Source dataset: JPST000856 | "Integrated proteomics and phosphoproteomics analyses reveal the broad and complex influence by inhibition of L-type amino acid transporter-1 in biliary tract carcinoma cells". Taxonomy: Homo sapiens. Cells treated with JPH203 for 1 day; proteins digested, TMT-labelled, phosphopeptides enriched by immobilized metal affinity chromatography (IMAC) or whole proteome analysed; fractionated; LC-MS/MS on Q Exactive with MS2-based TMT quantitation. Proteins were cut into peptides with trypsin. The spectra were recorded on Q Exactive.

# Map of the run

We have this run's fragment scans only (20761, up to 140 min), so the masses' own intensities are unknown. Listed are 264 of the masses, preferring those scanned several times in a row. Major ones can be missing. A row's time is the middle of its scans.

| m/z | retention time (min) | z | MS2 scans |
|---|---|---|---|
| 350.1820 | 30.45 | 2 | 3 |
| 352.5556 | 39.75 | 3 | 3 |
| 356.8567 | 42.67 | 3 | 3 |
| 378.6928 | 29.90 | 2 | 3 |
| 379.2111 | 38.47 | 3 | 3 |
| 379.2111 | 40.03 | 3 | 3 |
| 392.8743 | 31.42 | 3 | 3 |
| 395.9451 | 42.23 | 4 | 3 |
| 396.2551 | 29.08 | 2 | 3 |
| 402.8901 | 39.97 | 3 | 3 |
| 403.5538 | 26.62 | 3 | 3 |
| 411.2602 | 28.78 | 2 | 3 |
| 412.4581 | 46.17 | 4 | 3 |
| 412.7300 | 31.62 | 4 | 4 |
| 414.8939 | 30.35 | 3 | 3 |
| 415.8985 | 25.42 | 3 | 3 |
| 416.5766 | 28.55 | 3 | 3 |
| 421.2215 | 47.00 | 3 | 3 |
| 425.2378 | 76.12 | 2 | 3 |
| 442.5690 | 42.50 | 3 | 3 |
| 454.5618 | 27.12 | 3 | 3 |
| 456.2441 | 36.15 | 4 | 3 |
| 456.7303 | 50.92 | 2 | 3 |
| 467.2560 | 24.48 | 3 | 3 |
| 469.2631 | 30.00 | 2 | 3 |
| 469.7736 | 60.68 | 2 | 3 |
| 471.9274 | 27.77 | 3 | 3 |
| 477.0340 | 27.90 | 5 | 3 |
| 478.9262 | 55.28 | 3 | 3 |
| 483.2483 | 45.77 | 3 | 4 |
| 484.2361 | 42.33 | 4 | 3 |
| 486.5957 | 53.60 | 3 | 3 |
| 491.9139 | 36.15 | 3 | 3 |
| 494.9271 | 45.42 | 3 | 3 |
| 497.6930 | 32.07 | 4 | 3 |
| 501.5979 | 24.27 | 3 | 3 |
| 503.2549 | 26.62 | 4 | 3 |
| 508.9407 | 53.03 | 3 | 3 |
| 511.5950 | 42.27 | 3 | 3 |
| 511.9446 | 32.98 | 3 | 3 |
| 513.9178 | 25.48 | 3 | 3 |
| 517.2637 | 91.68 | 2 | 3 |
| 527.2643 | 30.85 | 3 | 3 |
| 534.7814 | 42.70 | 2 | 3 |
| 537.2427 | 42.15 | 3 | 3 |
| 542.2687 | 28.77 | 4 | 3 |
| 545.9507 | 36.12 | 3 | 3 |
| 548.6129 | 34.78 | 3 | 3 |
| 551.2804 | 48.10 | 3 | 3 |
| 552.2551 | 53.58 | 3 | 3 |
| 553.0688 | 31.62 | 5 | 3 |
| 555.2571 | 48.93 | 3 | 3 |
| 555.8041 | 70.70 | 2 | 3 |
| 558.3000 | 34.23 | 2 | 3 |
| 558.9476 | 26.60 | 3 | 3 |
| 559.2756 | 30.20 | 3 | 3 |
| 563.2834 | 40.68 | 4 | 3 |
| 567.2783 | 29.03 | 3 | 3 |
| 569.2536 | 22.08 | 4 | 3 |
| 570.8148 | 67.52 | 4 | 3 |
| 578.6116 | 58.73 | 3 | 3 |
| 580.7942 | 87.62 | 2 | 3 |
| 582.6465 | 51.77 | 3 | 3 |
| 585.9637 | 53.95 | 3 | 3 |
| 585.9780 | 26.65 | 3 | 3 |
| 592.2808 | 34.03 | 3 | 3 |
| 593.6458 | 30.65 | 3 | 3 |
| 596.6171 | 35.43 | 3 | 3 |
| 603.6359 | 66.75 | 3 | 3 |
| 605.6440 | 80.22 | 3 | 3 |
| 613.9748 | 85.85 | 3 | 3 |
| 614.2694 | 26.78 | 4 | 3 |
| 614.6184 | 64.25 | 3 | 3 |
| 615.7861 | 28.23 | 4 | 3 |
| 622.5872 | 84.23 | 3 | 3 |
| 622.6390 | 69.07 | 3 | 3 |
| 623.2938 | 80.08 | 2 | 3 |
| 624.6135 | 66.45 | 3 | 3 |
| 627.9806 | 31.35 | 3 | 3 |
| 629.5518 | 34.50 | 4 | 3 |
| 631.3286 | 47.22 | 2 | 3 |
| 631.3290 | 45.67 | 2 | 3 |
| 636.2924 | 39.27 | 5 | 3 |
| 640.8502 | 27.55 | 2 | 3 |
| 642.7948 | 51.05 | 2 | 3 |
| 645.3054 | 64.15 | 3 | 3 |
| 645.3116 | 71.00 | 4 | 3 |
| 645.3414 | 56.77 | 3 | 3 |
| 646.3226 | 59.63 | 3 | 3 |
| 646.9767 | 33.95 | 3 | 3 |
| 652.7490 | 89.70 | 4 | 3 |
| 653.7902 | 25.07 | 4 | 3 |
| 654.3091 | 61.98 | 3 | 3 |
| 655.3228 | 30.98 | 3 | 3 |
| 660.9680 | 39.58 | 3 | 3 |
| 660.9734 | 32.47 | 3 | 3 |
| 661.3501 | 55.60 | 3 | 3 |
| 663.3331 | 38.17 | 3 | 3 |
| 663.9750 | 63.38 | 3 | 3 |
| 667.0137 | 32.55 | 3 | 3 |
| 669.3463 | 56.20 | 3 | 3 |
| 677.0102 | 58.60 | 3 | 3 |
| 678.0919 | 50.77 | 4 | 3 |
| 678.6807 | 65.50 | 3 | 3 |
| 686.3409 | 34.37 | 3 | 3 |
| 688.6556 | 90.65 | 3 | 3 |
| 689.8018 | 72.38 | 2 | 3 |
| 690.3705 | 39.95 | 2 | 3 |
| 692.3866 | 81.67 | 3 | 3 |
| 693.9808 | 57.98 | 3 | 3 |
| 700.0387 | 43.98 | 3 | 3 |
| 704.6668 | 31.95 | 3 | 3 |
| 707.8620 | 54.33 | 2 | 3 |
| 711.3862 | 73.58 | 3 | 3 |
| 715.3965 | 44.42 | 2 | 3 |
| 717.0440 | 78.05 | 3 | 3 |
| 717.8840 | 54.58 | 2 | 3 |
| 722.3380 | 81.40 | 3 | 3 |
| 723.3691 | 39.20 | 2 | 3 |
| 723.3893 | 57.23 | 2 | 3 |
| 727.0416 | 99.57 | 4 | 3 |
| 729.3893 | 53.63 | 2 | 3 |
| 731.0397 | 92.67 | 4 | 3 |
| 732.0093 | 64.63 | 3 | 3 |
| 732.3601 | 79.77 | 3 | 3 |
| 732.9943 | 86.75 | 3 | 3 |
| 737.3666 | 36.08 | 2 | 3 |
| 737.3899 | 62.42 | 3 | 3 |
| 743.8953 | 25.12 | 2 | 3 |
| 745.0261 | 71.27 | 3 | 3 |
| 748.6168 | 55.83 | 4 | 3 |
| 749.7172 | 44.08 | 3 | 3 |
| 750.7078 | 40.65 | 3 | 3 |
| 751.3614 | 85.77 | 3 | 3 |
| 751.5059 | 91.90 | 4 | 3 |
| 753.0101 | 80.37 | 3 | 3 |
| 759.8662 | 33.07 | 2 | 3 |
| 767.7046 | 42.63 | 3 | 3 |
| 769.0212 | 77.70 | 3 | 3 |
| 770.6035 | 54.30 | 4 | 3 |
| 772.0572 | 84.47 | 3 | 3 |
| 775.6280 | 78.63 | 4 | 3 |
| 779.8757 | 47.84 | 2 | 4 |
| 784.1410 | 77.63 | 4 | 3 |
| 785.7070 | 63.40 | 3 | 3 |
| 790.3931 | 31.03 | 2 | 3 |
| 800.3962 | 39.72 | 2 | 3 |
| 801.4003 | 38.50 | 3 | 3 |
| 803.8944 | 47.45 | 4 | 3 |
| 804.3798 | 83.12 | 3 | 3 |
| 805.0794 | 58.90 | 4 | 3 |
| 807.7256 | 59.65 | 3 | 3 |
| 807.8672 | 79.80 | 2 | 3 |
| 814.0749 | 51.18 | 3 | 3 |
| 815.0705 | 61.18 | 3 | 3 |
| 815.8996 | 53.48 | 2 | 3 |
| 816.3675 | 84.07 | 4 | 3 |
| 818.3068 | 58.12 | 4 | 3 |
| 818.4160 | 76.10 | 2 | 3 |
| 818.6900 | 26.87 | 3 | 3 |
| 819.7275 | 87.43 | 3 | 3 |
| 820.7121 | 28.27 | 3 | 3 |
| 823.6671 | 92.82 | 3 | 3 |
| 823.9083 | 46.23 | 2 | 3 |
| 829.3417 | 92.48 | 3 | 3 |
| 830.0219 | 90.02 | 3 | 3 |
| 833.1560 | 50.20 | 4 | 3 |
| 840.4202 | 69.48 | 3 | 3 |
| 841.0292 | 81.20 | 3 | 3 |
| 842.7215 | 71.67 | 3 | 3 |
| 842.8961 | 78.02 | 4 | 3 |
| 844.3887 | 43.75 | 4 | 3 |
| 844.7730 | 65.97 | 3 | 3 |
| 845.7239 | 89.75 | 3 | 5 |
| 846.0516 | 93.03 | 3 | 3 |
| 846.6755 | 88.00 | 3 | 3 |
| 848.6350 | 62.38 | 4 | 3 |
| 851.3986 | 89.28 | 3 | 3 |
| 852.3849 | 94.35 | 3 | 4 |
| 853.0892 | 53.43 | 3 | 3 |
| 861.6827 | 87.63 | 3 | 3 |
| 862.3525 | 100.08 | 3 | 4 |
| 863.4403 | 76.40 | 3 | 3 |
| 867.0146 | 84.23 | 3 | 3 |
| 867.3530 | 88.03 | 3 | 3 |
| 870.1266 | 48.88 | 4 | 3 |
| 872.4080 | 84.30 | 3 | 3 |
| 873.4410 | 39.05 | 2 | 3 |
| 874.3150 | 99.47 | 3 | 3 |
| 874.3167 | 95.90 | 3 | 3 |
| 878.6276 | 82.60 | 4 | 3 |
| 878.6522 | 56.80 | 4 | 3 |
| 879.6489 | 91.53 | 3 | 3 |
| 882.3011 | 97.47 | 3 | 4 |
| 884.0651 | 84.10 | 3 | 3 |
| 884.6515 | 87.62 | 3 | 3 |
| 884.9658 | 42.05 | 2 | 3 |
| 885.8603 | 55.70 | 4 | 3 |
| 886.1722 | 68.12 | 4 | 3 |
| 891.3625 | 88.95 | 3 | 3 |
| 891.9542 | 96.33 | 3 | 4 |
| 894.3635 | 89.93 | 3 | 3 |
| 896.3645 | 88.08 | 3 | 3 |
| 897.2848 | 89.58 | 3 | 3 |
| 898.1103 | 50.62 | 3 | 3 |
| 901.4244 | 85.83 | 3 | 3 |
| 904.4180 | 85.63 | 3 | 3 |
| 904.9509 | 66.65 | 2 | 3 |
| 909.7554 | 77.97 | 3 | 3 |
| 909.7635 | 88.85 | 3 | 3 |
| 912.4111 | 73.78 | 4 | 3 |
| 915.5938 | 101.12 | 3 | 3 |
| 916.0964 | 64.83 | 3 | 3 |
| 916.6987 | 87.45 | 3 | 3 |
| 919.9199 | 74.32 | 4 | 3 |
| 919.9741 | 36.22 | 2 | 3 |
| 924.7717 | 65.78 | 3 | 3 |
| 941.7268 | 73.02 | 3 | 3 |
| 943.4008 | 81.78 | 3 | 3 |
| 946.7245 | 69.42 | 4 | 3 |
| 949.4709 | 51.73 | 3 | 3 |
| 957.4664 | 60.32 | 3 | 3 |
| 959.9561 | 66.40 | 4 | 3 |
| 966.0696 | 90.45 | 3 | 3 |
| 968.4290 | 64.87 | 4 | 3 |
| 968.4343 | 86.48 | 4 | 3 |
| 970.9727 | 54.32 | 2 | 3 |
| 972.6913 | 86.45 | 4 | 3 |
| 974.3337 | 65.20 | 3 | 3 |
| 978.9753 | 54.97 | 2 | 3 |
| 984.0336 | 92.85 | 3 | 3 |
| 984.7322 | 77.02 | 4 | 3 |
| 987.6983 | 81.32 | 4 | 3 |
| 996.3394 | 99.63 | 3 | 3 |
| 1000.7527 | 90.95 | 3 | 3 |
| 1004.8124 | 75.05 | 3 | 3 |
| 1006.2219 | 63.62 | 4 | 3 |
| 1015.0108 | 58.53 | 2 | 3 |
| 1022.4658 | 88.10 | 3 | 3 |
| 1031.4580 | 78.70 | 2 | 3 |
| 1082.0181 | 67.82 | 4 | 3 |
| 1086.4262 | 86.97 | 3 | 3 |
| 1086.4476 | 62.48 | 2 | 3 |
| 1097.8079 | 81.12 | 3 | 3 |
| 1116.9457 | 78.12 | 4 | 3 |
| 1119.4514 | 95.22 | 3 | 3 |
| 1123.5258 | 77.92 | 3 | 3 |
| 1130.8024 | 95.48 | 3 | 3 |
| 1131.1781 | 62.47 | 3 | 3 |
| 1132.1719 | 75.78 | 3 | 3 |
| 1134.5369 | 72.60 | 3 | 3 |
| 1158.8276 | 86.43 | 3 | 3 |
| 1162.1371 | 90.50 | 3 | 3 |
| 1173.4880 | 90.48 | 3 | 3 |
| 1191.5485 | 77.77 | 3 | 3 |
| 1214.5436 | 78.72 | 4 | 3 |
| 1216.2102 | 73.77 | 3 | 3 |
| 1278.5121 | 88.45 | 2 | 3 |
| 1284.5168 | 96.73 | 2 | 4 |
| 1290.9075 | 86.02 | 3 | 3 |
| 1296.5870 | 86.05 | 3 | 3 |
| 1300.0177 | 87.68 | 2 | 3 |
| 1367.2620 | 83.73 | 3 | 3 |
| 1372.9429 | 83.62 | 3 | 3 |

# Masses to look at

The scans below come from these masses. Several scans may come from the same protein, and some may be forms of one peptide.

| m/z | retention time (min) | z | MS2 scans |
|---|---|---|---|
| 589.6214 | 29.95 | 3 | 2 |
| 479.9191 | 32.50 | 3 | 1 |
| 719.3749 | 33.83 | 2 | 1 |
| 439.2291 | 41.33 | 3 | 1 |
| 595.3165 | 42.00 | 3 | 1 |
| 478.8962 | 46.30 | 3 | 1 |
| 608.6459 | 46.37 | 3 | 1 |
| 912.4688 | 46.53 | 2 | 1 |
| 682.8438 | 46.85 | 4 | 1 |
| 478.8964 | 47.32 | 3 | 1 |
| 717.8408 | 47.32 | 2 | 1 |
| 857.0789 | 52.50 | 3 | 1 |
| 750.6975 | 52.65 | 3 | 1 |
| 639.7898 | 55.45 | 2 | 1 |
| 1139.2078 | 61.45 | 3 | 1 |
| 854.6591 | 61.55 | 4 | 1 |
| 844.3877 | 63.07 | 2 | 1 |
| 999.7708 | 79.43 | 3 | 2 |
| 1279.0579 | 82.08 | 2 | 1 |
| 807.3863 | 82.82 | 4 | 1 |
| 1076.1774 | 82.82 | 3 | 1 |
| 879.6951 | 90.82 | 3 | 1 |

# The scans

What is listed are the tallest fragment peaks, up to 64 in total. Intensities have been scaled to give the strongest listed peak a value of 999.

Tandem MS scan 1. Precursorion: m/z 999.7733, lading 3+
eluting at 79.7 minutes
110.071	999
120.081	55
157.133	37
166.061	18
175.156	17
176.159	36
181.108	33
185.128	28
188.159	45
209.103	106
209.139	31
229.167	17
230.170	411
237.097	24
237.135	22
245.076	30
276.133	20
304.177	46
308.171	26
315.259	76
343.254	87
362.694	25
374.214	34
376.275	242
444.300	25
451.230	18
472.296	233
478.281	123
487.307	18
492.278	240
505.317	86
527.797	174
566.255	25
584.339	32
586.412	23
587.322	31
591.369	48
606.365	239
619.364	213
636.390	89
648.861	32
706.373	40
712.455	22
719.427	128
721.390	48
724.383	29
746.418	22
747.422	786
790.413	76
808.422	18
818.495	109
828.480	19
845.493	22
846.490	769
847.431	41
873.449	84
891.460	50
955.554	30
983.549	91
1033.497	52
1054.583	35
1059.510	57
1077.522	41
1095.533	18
Interpretation: (+229.16)-IEFQVHALEDES(+79.97)DGET(+79.97)SDTEK(+229.16) (possible); else (+229.16)-IEFQVHALEDES(+79.97)DGETS(+79.97)DTEK(+229.16) (unlikely)
Annotation under the best match:
ion	m/z
Imm-H	110.071
Imm-F	120.081
AL-CO internal	157.133
HA-CO internal	181.108
AL internal	185.128
HA internal	209.103
VH-CO internal	209.139
cleaved tag	230.170
VH internal	237.135
ED internal	245.076
FQ internal	276.133
VHA internal	308.171
a1	315.259
b1	343.254
y1	376.275
a2	444.300
HALE internal	451.230
b2	472.296
y2-H2O	487.307
b6^2+	492.278
y2	505.317
b7^2+	527.797
b8^2+	584.339
a3	591.369
y3	606.365
b3	619.364
b9^2+	648.861
b10^2+	706.373
a4	719.427
y4	721.390
b4	747.422
y5-H2O	790.413
y5	808.422
a5	818.495
b5-H2O	828.480
b5	846.490
y6-H3PO4	891.460
a6	955.554
b6	983.549
b7	1054.583
y8-H3PO4	1077.522

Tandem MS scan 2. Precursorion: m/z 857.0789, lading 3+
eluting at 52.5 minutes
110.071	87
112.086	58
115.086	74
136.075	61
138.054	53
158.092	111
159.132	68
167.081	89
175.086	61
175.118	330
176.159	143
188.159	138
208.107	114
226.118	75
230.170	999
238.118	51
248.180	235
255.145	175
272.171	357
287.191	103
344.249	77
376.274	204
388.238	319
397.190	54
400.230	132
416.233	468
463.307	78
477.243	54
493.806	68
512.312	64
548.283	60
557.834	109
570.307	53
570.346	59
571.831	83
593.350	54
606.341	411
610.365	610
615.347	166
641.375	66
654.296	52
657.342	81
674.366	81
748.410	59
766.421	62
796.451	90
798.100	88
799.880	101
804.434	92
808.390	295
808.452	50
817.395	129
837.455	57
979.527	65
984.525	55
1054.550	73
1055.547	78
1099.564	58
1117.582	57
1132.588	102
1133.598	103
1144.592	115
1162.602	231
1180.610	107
Interpretation: (+229.16)-GEPGSK(+229.16)QS(+79.97)PPMASS(+79.97)PIQPR (probable); else (+229.16)-GEPGSK(+229.16)QS(+79.97)PPMAS(+79.97)SPIQPR (unlikely)
Annotation under the best match:
ion	m/z
Imm-R-NH3	112.086
y1-NH3	158.092
y1	175.118
QP internal	226.118
cleaved tag	230.170
y2-NH3	255.145
y2	272.171
b1	287.191
a2	388.238
PPMA internal	397.190
y3	400.230
b2	416.233
b4	570.307
b7^2+	571.831
b8-H3PO4^2+	606.341
y5	610.365
b5	657.342
y7-H3PO4	766.421
b12-H3PO4^2+	804.434
y8-H3PO4	837.455
y11-H3PO4	1162.602

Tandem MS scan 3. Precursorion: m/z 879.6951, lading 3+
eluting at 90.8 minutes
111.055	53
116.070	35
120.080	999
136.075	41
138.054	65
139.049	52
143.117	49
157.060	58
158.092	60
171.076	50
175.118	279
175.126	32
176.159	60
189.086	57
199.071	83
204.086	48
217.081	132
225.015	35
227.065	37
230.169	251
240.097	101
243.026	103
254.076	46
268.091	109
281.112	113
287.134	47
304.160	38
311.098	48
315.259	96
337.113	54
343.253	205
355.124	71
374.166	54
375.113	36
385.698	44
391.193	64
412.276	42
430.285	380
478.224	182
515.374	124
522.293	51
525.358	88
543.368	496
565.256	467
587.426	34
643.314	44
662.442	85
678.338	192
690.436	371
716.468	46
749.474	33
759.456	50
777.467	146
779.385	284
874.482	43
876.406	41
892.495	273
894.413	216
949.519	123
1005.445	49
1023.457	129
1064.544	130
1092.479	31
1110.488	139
Interpretation: (+229.16)-LSLFSDGDS(+79.97)S(+79.97)ESEDTLSSSER (probable)
Annotation:
ion	m/z
Imm-F	120.080
y1-NH3	158.092
y1	175.118
ES-CO internal	189.086
ES-H2O internal	199.071
ES internal	217.081
cleaved tag	230.169
y2-NH3	287.134
y2	304.160
a1	315.259
b1	343.253
y3-NH3	374.166
SDGD internal	375.113
y3	391.193
b2-H2O	412.276
b2	430.285
y4	478.224
a3	515.374
b3-H2O	525.358
b3	543.368
y5	565.256
a4	662.442
y6	678.338
b4	690.436
a5	749.474
b5-H2O	759.456
b5	777.467
y7	779.385
b6-H2O	874.482
y8-H2O	876.406
b6	892.495
y8	894.413
b7	949.519
y9-H2O	1005.445
y9	1023.457
b8	1064.544
y10-H2O	1092.479
y10	1110.488

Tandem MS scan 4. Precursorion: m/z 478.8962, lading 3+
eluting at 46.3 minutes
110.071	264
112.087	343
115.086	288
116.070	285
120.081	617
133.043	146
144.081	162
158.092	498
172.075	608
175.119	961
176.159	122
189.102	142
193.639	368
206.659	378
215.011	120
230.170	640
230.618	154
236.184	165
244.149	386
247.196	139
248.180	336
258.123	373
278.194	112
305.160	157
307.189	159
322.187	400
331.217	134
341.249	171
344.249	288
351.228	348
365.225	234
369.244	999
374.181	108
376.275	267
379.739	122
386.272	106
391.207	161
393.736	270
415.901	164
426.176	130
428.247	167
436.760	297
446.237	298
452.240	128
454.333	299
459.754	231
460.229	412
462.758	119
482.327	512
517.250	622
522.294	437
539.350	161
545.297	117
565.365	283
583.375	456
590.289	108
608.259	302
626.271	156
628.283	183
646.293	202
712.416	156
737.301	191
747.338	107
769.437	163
Interpretation: (+229.16)-RLTEGC(+57.02)S(+79.97)FR (confident)
Annotation:
ion	m/z
Imm-R-NH3	112.087
Imm-F	120.081
Imm-C(cam)	133.043
y1-NH3	158.092
y1	175.119
b1^2+	193.639
cleaved tag	230.170
y2-NH3	305.160
y2	322.187
b4^2+	365.225
b1	386.272
y3-H3PO4	391.207
b5^2+	393.736
prec-H3PO4^3+	446.237
b2-NH3	482.327
b3-NH3	583.375
y5-H3PO4	608.259
b4-NH3	712.416
y6-H3PO4	737.301
b5-NH3	769.437

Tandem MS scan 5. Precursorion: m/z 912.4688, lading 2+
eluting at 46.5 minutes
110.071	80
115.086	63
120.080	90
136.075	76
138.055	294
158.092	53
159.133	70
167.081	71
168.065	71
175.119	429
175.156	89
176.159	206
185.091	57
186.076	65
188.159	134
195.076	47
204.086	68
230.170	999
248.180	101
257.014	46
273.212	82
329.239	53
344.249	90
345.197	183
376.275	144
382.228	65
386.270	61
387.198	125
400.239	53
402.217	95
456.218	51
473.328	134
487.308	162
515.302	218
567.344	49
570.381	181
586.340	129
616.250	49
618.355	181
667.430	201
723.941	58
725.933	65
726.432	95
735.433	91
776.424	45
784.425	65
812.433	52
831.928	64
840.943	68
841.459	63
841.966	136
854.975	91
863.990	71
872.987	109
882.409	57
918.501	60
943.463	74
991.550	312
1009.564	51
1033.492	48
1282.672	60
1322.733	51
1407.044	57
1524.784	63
Interpretation: (+229.16)-DGLAPEK(+229.16)TS(+79.97)PDR (probable)
Annotation:
ion	m/z
y1-NH3	158.092
y1	175.119
cleaved tag	230.170
b1	345.197
y3	387.198
b2	402.217
y4-H3PO4	456.218
a3	487.308
b3	515.302
b4	586.340
b11-H3PO4^2+	776.424
b6	812.433

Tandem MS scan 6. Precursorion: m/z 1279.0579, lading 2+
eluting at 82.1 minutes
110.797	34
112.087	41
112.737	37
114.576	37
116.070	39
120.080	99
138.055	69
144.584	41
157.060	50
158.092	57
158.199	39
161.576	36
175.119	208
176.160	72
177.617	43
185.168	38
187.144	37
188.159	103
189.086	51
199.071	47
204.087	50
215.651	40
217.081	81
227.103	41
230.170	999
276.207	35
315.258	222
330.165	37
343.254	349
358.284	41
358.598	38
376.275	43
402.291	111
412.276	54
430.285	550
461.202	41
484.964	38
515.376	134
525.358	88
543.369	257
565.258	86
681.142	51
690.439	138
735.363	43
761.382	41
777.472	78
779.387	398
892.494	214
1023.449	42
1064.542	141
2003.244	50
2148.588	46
Interpretation: (+229.16)-LSLFSDGDSSES(+79.97)EDTLSSSER (possible); else (+229.16)-LSLFSDGDSS(+79.97)ESEDTLSSSER (unlikely); else (+229.16)-LSLFSDGDS(+79.97)SESEDTLSSSER (unlikely)
Annotation under the best match:
ion	m/z
Imm-R-NH3	112.087
Imm-F	120.080
y1-NH3	158.092
y1	175.119
SE-CO internal	189.086
SE-H2O internal	199.071
SE internal	217.081
cleaved tag	230.170
a1	315.258
DTL internal	330.165
b1	343.254
a2	402.291
b2-H2O	412.276
b2	430.285
y4-NH3	461.202
a3	515.376
b3-H2O	525.358
b3	543.369
y5	565.258
b4	690.439
y7-H2O	761.382
b5	777.472
y7	779.387
b6	892.494
y9	1023.449
b8	1064.542

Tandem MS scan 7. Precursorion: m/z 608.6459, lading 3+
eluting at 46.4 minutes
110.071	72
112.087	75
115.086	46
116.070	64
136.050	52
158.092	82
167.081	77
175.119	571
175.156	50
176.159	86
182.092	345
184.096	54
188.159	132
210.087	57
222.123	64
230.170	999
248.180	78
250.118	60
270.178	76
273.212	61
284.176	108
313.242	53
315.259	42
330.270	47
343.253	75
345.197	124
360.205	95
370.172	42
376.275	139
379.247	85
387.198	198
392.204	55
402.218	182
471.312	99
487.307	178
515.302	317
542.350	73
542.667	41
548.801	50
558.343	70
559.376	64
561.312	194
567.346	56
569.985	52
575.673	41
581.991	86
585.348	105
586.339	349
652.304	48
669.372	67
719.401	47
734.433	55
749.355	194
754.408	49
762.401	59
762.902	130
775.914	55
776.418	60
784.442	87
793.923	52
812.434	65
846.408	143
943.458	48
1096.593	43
Same neutral mass as scan 5, at another charge and at about the same time. Recurring here: that scan's b1, b2, b3, b4, b6, y1 and y3.
Interpretation: (+229.16)-DGLAPEK(+229.16)TS(+79.97)PDR (probable); else (+229.16)-DGLAPEK(+229.16)T(+79.97)SPDR (unlikely)
Annotation under the best match:
ion	m/z
Imm-R-NH3	112.087
y1-NH3	158.092
y1	175.119
cleaved tag	230.170
b1	345.197
y3-NH3	370.172
y3	387.198
b2	402.218
a3	487.307
b3	515.302
a4	558.343
b7^2+	585.348
b4	586.339
b11-H3PO4^2+	776.418
a6	784.442
b6	812.434

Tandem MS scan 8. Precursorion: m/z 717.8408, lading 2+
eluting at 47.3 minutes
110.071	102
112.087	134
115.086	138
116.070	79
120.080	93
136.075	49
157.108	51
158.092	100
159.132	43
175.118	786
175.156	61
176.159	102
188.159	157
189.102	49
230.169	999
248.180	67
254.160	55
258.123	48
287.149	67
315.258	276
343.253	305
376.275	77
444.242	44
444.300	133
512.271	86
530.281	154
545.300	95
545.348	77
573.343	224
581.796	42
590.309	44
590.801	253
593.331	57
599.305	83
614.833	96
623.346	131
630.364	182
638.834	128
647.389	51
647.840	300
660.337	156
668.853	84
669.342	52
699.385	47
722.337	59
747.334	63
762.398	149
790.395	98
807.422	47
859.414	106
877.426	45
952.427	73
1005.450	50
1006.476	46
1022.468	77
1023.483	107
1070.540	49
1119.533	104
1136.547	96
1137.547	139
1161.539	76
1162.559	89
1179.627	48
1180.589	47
Interpretation: (+229.16)-LTEGC(+57.02)S(+79.97)FRR (confident)
Annotation:
ion	m/z
Imm-R-NH3	112.087
Imm-F	120.080
y1-H2O	157.108
y1-NH3	158.092
y1	175.118
cleaved tag	230.169
a1	315.258
b1	343.253
b2	444.300
a3	545.348
b3	573.343
b8-H3PO4^2+	581.796
b4	630.364
prec-H3PO4^2+	668.853
a5	762.398
b5	790.395
b6-H3PO4	859.414
b7-H3PO4	1006.476

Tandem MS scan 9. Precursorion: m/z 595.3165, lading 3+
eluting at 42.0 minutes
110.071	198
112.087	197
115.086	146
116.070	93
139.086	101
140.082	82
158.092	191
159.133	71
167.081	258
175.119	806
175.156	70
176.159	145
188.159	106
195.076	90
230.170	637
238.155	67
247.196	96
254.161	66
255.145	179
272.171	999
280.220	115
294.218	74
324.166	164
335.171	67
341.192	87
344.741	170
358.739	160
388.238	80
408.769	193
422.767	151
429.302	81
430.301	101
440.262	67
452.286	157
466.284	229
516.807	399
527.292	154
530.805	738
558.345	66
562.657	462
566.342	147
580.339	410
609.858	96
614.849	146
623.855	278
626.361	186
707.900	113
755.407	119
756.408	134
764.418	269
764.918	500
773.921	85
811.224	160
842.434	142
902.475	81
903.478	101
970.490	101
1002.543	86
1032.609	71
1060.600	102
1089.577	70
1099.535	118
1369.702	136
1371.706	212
Interpretation: (+229.16)-K(+229.16)EQSEVSVS(+79.97)PR (confident)
Annotation:
ion	m/z
Imm-R-NH3	112.087
y1-NH3	158.092
y1	175.119
cleaved tag	230.170
y2-H2O	254.161
y2-NH3	255.145
y2	272.171
b1^2+	294.218
y3-H3PO4	341.192
b2^2+	358.739
b3^2+	422.767
y4-H3PO4	440.262
b4^2+	466.284
y5-H3PO4	527.292
b5^2+	530.805
prec-H3PO4^3+	562.657
b6^2+	580.339
b7-H2O^2+	614.849
b7^2+	623.855
y6-H3PO4	626.361
b9-H3PO4^2+	707.900
y7-H3PO4	755.407
y8-H3PO4	842.434
y9-H3PO4	970.490
a5	1032.609
b5	1060.600
y10-H3PO4	1099.535

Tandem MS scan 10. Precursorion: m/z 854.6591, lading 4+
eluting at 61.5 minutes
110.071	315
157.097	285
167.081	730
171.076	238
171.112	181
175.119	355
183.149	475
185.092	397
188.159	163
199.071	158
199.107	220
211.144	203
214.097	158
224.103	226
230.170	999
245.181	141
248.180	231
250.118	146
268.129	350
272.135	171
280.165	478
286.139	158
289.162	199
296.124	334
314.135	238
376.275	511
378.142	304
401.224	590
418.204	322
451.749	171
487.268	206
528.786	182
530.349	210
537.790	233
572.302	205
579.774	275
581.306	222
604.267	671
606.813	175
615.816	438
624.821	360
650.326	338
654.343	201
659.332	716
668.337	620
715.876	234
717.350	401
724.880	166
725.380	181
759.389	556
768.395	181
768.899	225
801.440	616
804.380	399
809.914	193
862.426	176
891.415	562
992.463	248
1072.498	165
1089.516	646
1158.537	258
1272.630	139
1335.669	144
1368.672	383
Interpretation: (+229.16)-RNSVDTATSSSLSTPSEPLS(+79.97)PTSSLGEERN (probable)
Annotation:
ion	m/z
PS-CO internal	157.097
PS-H2O internal	167.081
LG internal	171.112
PL-CO internal	183.149
PS internal	185.092
TP internal	199.107
PL internal	211.144
cleaved tag	230.170
STP-H2O internal	268.129
y2-NH3	272.135
STP internal	286.139
y2	289.162
PSE-H2O internal	296.124
PSE internal	314.135
PLS(+79.97) internal	378.142
b5^2+	401.224
y3	418.204
b6^2+	451.749
b7^2+	487.268
b8-H2O^2+	528.786
b8^2+	537.790
b9-H2O^2+	572.302
y11-H3PO4^2+	579.774
b9^2+	581.306
y5	604.267
b10-H2O^2+	615.816
b10^2+	624.821
b11-H2O^2+	659.332
b11^2+	668.337
b12-H2O^2+	715.876
y6	717.350
b12^2+	724.880
b12^2+ iso1	725.380
b13-H2O^2+	759.389
b13^2+	768.395
b13^2+ iso1	768.899
b5	801.440
y7	804.380
b14-H2O^2+	809.914
y8	891.415
y9	992.463
y10-NH3	1072.498
y10	1089.516
y11-H3PO4	1158.537
b11	1335.669
y13-H3PO4	1368.672

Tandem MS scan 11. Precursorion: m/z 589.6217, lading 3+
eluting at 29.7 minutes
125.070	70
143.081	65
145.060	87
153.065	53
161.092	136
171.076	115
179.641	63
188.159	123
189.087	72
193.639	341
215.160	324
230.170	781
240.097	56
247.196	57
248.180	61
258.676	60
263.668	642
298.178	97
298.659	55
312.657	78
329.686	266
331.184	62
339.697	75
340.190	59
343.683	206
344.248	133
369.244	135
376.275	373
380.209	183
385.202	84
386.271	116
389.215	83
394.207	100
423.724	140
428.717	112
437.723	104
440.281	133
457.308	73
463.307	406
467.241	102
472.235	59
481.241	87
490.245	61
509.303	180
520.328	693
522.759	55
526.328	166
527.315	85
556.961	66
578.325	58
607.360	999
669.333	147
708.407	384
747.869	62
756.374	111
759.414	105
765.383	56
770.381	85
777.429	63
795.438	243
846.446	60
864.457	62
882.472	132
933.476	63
Interpretation: (+229.16)-RAS(+79.97)C(+57.02)TSSTSGSK(+229.16) (confident)
Annotation:
ion	m/z
SG internal	145.060
TS-CO internal	161.092
TS-H2O internal	171.076
TS internal	189.087
b1^2+	193.639
cleaved tag	230.170
b3-H3PO4^2+	263.668
b3^2+	312.657
b4-H3PO4^2+	343.683
y1	376.275
b1	386.271
y6-H2O^2+	389.215
b5-H3PO4^2+	394.207
b6-H3PO4^2+	437.723
b2-NH3	440.281
b2	457.308
y2	463.307
b7-H3PO4^2+	481.241
y3	520.328
b3-H3PO4	526.328
prec-H3PO4^3+	556.961
y4	607.360
y5	708.407
y6-H2O	777.429
y6	795.438
y7-H2O	864.457
y7	882.472

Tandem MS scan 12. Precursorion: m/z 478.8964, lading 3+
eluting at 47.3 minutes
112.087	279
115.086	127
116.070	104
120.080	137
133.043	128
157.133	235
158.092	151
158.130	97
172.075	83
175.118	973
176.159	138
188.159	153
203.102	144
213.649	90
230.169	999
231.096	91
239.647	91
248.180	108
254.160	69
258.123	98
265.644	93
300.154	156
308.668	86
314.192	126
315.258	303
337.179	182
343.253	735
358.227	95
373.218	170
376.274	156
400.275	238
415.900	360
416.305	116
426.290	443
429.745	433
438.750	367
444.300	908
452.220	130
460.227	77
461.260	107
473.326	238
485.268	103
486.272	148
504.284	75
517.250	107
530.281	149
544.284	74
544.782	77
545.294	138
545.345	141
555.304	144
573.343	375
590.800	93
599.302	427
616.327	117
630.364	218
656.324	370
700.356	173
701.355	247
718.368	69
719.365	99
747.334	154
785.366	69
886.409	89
Same neutral mass as scan 8, in a different charge state and at about the same time. The peaks in common include that scan's b1, b2, b3, b4 and y1.
Interpretation: (+229.16)-LTEGC(+57.02)S(+79.97)FRR (confident)
Annotation:
ion	m/z
Imm-R-NH3	112.087
Imm-F	120.080
Imm-C(cam)	133.043
y1-NH3	158.092
y1	175.118
cleaved tag	230.169
y3^2+	239.647
y2-NH3	314.192
a1	315.258
b1	343.253
a2	416.305
b2-H2O	426.290
b2	444.300
y3-NH3	461.260
a3	545.345
b3	573.343
b4	630.364

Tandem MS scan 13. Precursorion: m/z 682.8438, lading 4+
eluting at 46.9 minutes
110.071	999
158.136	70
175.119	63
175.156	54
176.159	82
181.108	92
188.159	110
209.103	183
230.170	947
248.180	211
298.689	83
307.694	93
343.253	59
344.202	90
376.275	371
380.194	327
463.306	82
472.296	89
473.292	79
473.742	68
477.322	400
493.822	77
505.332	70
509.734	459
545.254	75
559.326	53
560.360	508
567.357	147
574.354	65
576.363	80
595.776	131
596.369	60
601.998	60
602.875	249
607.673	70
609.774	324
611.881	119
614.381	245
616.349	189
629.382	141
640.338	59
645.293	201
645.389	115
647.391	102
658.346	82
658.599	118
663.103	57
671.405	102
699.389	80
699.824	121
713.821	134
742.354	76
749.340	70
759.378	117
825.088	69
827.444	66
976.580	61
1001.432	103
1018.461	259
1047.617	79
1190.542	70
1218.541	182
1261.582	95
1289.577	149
Interpretation: (+229.16)-EREDSGDAEAHAFK(+229.16)S(+79.97)PSK(+229.16) (confident)
Annotation:
ion	m/z
Imm-H	110.071
AH-CO internal	181.108
AH internal	209.103
cleaved tag	230.170
y1	376.275
b4^2+	380.194
y2	463.306
y5-H3PO4^2+	493.822
FK(+229.16) internal	505.332
b7^2+	509.734
b8^2+	545.254
y3	560.360
y6-H3PO4^2+	567.357
y7-H3PO4^2+	602.875
b9^2+	609.774
y6^2+	616.349
y4-H3PO4	629.382
b10^2+	645.293
prec-H3PO4^4+	658.346
prec-H3PO4^4+ iso1	658.599
y8-H3PO4^2+	671.405
b11^2+	713.821
b4-NH3	742.354
b12^2+	749.340
b4	759.378
b7-NH3	1001.432
b7	1018.461
a9	1190.542
b9	1218.541
a10	1261.582
b10	1289.577

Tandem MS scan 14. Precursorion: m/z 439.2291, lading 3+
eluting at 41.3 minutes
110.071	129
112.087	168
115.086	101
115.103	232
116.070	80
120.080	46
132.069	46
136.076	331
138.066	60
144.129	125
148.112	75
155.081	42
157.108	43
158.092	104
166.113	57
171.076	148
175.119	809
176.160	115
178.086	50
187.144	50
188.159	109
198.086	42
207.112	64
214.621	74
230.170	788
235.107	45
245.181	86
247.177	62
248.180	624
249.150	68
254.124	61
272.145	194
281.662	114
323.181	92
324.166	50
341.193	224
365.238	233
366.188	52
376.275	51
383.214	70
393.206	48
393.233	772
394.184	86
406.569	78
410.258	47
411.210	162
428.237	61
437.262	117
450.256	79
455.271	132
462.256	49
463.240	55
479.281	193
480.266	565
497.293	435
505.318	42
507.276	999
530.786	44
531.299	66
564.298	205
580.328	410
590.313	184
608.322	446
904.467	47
Interpretation: (+229.16)-YNTLPS(+79.97)RR (confident)
Annotation:
ion	m/z
Imm-R-NH3	112.087
Imm-Y	136.076
y1-H2O	157.108
y1-NH3	158.092
y2^2+	166.113
y1	175.119
cleaved tag	230.170
y4-H3PO4^2+	249.150
a1	365.238
b1	393.233
prec-H3PO4^3+	406.569
a2	479.281
y4-H3PO4	497.293
b2	507.276
a3	580.328
b3-H2O	590.313
b3	608.322

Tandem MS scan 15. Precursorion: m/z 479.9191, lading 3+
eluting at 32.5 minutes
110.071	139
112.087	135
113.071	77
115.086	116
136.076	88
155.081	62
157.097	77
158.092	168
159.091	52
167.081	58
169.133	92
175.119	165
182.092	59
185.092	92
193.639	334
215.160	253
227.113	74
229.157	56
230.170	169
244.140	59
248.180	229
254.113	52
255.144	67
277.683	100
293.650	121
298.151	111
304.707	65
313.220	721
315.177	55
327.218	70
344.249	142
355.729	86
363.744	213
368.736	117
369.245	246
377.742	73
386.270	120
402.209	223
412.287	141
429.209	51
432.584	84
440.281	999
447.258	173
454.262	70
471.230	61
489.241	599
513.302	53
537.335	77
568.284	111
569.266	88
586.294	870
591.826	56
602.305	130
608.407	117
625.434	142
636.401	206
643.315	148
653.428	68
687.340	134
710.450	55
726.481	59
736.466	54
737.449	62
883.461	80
Interpretation: (+229.16)-RAPVTPSSAS(+79.97)R (likely); else (+229.16)-RAPVTPSS(+79.97)ASR (unlikely)
Annotation under the best match:
ion	m/z
Imm-R-NH3	112.087
PS-CO internal	157.097
y1-NH3	158.092
PS-H2O internal	167.081
y1	175.119
PS internal	185.092
b1^2+	193.639
b2^2+	229.157
cleaved tag	230.170
y2-H3PO4	244.140
b3^2+	277.683
y6-H3PO4^2+	293.650
y3-H3PO4	315.177
b4^2+	327.218
b5-H2O^2+	368.736
b5^2+	377.742
b1	386.270
y4-H3PO4	402.209
b2-NH3	440.281
prec-H3PO4^3+	447.258
y5-H3PO4	489.241
b8^2+	513.302
b3-NH3	537.335
y6-H3PO4	586.294
a4	625.434
b4-NH3	636.401
b4	653.428
y7-H3PO4	687.340
b5-H2O	736.466
b5-NH3	737.449
y9-H3PO4	883.461

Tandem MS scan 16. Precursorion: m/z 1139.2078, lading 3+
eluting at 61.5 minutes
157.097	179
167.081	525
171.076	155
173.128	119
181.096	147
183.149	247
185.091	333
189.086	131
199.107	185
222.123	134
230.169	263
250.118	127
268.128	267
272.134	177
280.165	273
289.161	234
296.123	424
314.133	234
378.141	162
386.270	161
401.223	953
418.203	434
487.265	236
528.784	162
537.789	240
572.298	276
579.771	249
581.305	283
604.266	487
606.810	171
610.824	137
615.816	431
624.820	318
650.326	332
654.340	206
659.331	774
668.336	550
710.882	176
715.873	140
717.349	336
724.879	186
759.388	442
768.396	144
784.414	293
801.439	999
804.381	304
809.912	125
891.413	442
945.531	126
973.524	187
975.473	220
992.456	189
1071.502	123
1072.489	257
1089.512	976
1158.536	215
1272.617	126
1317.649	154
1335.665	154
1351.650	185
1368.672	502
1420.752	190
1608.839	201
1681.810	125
Same neutral mass as scan 10, at another charge and at about the same time. Recurring here: scan 10's y2, y3, y5, y6, y7, y8, y9 and y10.
Interpretation: (+229.16)-RNSVDTATSSSLSTPSEPLS(+79.97)PTSSLGEERN (confident)
Annotation:
ion	m/z
PS-CO internal	157.097
PS-H2O internal	167.081
TS-H2O internal	171.076
TP-H2O internal	181.096
PS internal	185.091
TS internal	189.086
TP internal	199.107
cleaved tag	230.169
y2-NH3	272.134
y2	289.161
PSE-H2O internal	296.123
PSE internal	314.133
PLS(+79.97) internal	378.141
b1	386.270
b5^2+	401.223
y3	418.203
b7^2+	487.265
b8-H2O^2+	528.784
b8^2+	537.789
b9-H2O^2+	572.298
y11-H3PO4^2+	579.771
b9^2+	581.305
y5	604.266
b10-H2O^2+	615.816
b10^2+	624.820
b11-H2O^2+	659.331
b11^2+	668.336
b12-H2O^2+	715.873
y6	717.349
b12^2+	724.879
b13-H2O^2+	759.388
b13^2+	768.396
b5-NH3	784.414
b5	801.439
y7	804.381
b14-H2O^2+	809.912
y8	891.413
a7	945.531
b7	973.524
b17^2+	975.473
y9	992.456
y10-H2O	1071.502
y10-NH3	1072.489
y10	1089.512
y11-H3PO4	1158.536
b11-H2O	1317.649
b11	1335.665
y13-H3PO4	1368.672
y16-H3PO4	1681.810

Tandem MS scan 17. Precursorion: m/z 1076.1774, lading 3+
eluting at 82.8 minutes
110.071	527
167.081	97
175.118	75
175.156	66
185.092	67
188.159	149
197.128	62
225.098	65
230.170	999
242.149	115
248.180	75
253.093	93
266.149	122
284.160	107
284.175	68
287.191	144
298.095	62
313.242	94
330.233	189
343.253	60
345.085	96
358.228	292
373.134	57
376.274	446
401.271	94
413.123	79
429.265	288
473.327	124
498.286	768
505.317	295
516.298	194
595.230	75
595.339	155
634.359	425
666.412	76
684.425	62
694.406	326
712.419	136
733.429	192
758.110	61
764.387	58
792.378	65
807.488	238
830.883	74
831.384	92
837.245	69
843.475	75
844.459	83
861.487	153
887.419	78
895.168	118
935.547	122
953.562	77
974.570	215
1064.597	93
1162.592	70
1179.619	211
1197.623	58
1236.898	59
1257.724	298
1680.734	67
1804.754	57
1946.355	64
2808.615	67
Interpretation: (+229.16)-GAAS(+79.97)PVLQEDHC(+57.02)DS(+79.97)LPSVLQVEEK(+229.16) (confident)
Annotation:
ion	m/z
Imm-H	110.071
PS-H2O internal	167.081
PS internal	185.092
PV internal	197.128
DH-CO internal	225.098
cleaved tag	230.170
LQ internal	242.149
DH internal	253.093
PSV-H2O internal	266.149
PSV internal	284.160
b1	287.191
HC(+57.02) internal	298.095
a2	330.233
b2	358.228
QED internal	373.134
y1	376.274
a3	401.271
DHC(+57.02) internal	413.123
b3	429.265
b4-H3PO4	498.286
y2	505.317
b5-H3PO4	595.339
y3	634.359
b6-H3PO4	694.406
y4	733.429
a6	764.387
b6	792.378
b7-H3PO4	807.488
y5-H2O	843.475
y5-NH3	844.459
y5	861.487
b8-H3PO4	935.547
y6	974.570
b9-H3PO4	1064.597
b10-H3PO4	1179.619
y9	1257.724

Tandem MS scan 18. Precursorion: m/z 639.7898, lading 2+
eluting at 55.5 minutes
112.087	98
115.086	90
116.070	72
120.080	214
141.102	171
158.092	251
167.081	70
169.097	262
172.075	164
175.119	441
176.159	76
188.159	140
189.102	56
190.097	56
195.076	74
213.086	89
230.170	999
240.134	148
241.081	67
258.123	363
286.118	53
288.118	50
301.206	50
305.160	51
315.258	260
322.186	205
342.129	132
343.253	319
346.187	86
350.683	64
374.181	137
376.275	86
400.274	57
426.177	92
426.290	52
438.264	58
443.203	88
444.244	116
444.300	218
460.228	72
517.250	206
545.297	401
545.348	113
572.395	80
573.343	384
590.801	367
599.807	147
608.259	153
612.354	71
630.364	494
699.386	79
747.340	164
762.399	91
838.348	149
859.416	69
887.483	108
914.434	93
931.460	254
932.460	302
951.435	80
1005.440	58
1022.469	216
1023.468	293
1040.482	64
Against scan 8, the neutral mass is about 156.10 Da lighter. Recurring here: that scan's b1, b2, b3, b4 and y1.
Interpretation: (+229.16)-LTEGC(+57.02)S(+79.97)FR (confident)
Annotation:
ion	m/z
Imm-R-NH3	112.087
Imm-F	120.080
y1-NH3	158.092
y1	175.119
cleaved tag	230.170
TEG internal	288.118
y2-NH3	305.160
a1	315.258
y2	322.186
b1	343.253
b2-H2O	426.290
b2	444.300
a3	545.348
b3	573.343
prec-H3PO4^2+	590.801
y5-H3PO4	608.259
b4-H2O	612.354
b4	630.364
y7-H3PO4	838.348
b6-H3PO4	859.416

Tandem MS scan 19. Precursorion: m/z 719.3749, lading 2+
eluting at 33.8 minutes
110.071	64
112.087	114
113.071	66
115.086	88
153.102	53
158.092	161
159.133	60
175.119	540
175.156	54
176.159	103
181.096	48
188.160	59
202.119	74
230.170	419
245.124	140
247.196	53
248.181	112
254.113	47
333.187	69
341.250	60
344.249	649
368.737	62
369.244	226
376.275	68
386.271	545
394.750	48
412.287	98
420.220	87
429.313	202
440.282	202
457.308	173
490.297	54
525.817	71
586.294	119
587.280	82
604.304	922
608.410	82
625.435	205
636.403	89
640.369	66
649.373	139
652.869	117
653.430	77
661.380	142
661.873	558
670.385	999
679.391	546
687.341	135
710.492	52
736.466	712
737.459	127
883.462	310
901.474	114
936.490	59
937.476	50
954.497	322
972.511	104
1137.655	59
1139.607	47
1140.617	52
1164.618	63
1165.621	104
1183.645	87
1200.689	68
Interpretation: (+229.16)-RAPVT(+79.97)PSSASR (confident)
Annotation:
ion	m/z
Imm-R-NH3	112.087
y1-NH3	158.092
y1	175.119
cleaved tag	230.170
y2-NH3	245.124
y3	333.187
b5-H3PO4^2+	368.737
b1	386.271
y4	420.220
a2	429.313
b2-NH3	440.282
b2	457.308
y6-H2O	586.294
y6-NH3	587.280
y6	604.304
a4	625.435
b4-NH3	636.403
b4	653.430
prec-H3PO4^2+	670.385
y7-H3PO4	687.341
b5-H3PO4	736.466
y9-H3PO4	883.462
y10-H3PO4	954.497

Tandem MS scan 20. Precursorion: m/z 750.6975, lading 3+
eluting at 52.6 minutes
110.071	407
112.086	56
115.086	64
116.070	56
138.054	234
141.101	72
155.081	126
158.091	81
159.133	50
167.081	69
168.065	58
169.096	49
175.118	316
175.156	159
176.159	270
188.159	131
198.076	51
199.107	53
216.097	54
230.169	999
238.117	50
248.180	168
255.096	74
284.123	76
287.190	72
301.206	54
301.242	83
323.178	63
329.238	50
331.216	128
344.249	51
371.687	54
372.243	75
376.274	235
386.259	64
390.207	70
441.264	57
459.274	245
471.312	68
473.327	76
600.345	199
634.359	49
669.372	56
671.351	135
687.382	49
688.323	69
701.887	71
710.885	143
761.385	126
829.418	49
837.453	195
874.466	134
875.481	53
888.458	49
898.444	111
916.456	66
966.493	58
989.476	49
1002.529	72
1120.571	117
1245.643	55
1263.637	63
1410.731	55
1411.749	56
Interpretation: (+229.16)-S(+79.97)GDRN(+0.98)GLTHQLGGLSQGSR (possible); else (+229.16)-SGDRNGLT(+79.97)HQLGGLSQGSR selected as M+1 (unlikely)
Annotation under the best match:
ion	m/z
Imm-H	110.071
Imm-R-NH3	112.086
y1-NH3	158.091
y1	175.118
cleaved tag	230.169
b5-H3PO4^2+	371.687
y8	761.385
y9	874.466
y10	1002.529
y14	1410.731

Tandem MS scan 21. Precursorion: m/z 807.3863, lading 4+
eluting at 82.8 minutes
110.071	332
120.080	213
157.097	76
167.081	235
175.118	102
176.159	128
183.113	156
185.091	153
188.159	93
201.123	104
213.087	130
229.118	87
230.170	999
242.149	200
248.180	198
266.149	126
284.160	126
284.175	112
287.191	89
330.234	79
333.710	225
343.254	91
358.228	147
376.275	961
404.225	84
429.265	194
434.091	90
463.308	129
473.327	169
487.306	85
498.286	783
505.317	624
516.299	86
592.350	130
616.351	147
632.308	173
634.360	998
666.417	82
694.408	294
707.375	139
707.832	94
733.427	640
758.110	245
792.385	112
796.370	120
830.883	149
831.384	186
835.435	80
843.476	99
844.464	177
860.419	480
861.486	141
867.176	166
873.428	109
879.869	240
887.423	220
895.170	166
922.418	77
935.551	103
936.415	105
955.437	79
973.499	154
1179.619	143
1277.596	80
Same neutral mass as scan 17, at another charge and at about the same time. Recurring here: scan 17's b2, b3, b6, y1, y2, y3, y4 and y5.
Interpretation: (+229.16)-GAAS(+79.97)PVLQEDHC(+57.02)DS(+79.97)LPSVLQVEEK(+229.16) (probable)
Annotation:
ion	m/z
Imm-H	110.071
PS-CO internal	157.097
PS-H2O internal	167.081
PS internal	185.091
VE-CO internal	201.123
VE internal	229.118
cleaved tag	230.170
LQ internal	242.149
PSV-H2O internal	266.149
PSV internal	284.160
b1	287.191
a2	330.234
b2	358.228
y1	376.275
b3	429.265
y2-H2O	487.306
b4-H3PO4	498.286
y2	505.317
y3-H2O	616.351
y3	634.360
b6-H3PO4	694.408
b11^2+	707.832
y4	733.427
b6	792.385
b13-H3PO4^2+	796.370
y5-H2O	843.476
y5-NH3	844.464
y5	861.486
b14-H3PO4^2+	879.869
b8-H3PO4	935.551
b15-H3PO4^2+	936.415
b10-H3PO4	1179.619
b10	1277.596

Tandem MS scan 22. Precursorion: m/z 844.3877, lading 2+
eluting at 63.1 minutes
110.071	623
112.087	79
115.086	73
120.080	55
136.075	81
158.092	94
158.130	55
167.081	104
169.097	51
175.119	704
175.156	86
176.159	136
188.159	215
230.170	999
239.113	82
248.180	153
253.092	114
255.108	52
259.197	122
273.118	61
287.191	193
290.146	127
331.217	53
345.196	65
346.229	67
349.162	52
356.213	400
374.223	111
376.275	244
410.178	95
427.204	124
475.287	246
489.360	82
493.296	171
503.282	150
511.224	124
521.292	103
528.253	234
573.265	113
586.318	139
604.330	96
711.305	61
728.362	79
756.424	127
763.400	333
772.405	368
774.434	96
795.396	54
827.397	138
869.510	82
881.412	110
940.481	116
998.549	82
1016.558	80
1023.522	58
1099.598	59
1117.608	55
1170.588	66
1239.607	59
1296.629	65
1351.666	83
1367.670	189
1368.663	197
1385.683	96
Interpretation: (+229.16)-GS(+79.97)FM(+15.99)LGLETHDR (confident)
Annotation:
ion	m/z
Imm-H	110.071
Imm-R-NH3	112.087
Imm-F	120.080
y1-NH3	158.092
y1	175.119
cleaved tag	230.170
TH internal	239.113
HD internal	253.092
a1	259.197
y2-NH3	273.118
b1	287.191
y2	290.146
b2-H3PO4	356.213
y3-NH3	410.178
y3	427.204
b3-H3PO4	503.282
y4-NH3	511.224
y4	528.253
a3	573.265
b5-H3PO4	763.400
prec-H3PO4^2+	795.396
y7	827.397
y8	940.481
y9-CH4SO	1023.522
y10-CH4SO	1170.588

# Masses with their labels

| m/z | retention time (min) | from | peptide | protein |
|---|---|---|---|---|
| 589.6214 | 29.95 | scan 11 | (+229.16)-RAS(+79.97)C(+57.02)TSSTSGSK(+229.16) | GYS1 |
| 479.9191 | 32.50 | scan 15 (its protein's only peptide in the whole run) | (+229.16)-RAPVTPSSAS(+79.97)R (site uncertain) | DIP2C (rests on one peptide) |
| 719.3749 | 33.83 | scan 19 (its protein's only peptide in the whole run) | (+229.16)-RAPVT(+79.97)PSSASR | DIP2C (rests on one peptide) |
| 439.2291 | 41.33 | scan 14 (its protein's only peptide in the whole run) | (+229.16)-YNTLPS(+79.97)RR | FMNL2 (rests on one peptide) |
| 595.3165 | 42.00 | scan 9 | (+229.16)-K(+229.16)EQSEVSVS(+79.97)PR | RSRC2 |
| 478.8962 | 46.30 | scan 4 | (+229.16)-RLTEGC(+57.02)S(+79.97)FR | RPS27 (or a close relative) |
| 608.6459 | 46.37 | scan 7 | (+229.16)-DGLAPEK(+229.16)TS(+79.97)PDR (site uncertain) | RSRC2 |
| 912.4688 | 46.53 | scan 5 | (+229.16)-DGLAPEK(+229.16)TS(+79.97)PDR | RSRC2 |
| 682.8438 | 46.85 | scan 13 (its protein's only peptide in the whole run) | (+229.16)-EREDSGDAEAHAFK(+229.16)S(+79.97)PSK(+229.16) | BRD7 (rests on one peptide) |
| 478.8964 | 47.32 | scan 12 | (+229.16)-LTEGC(+57.02)S(+79.97)FRR | RPS27 (or a close relative) |
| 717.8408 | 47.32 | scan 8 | (+229.16)-LTEGC(+57.02)S(+79.97)FRR | RPS27 (or a close relative) |
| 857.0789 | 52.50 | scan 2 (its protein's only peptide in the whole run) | (+229.16)-GEPGSK(+229.16)QS(+79.97)PPMASS(+79.97)PIQPR (site uncertain) | FBF1 (rests on one peptide) |
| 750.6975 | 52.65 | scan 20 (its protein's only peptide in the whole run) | (+229.16)-S(+79.97)GDRN(+0.98)GLTHQLGGLSQGSR (uncertain) | NKAP, if the peptide is right (rests on one peptide) |
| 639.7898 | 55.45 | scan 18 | (+229.16)-LTEGC(+57.02)S(+79.97)FR | RPS27 (or a close relative) |
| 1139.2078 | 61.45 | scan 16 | (+229.16)-RNSVDTATSSSLSTPSEPLS(+79.97)PTSSLGEERN | GYS1 |
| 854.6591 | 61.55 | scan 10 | (+229.16)-RNSVDTATSSSLSTPSEPLS(+79.97)PTSSLGEERN | GYS1 |
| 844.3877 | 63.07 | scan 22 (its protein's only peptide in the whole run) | (+229.16)-GS(+79.97)FM(+15.99)LGLETHDR | COPS5 (rests on one peptide) |
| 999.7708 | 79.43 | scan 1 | (+229.16)-IEFQVHALEDES(+79.97)DGET(+79.97)SDTEK(+229.16) (site uncertain) | ZNF106 |
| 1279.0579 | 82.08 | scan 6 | (+229.16)-LSLFSDGDSSES(+79.97)EDTLSSSER (site uncertain) | VRK3 |
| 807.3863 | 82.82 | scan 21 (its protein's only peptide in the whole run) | (+229.16)-GAAS(+79.97)PVLQEDHC(+57.02)DS(+79.97)LPSVLQVEEK(+229.16) | JMY (rests on one peptide) |
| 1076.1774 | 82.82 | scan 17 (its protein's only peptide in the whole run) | (+229.16)-GAAS(+79.97)PVLQEDHC(+57.02)DS(+79.97)LPSVLQVEEK(+229.16) | JMY (rests on one peptide) |
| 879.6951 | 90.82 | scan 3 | (+229.16)-LSLFSDGDS(+79.97)S(+79.97)ESEDTLSSSER | VRK3 |

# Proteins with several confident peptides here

- Scans 4, 8, 12 and 18: 3 peptides of Small ribosomal subunit protein eS27 (RPS27, P42677). These scans cover residues 72-81 of its 84 residues. Each could also come from a close relative.
- Scans 5, 7 and 9: 2 peptides of Arginine/serine-rich coiled-coil protein 2 (RSRC2, Q7L4I2). These scans cover residues 9-20 and 24-34 of its 434 residues.
- Scans 10, 11 and 16: 2 peptides of Glycogen [starch] synthase, muscle (GYS1, P13807). These scans cover residues 696-737 of its 737 residues.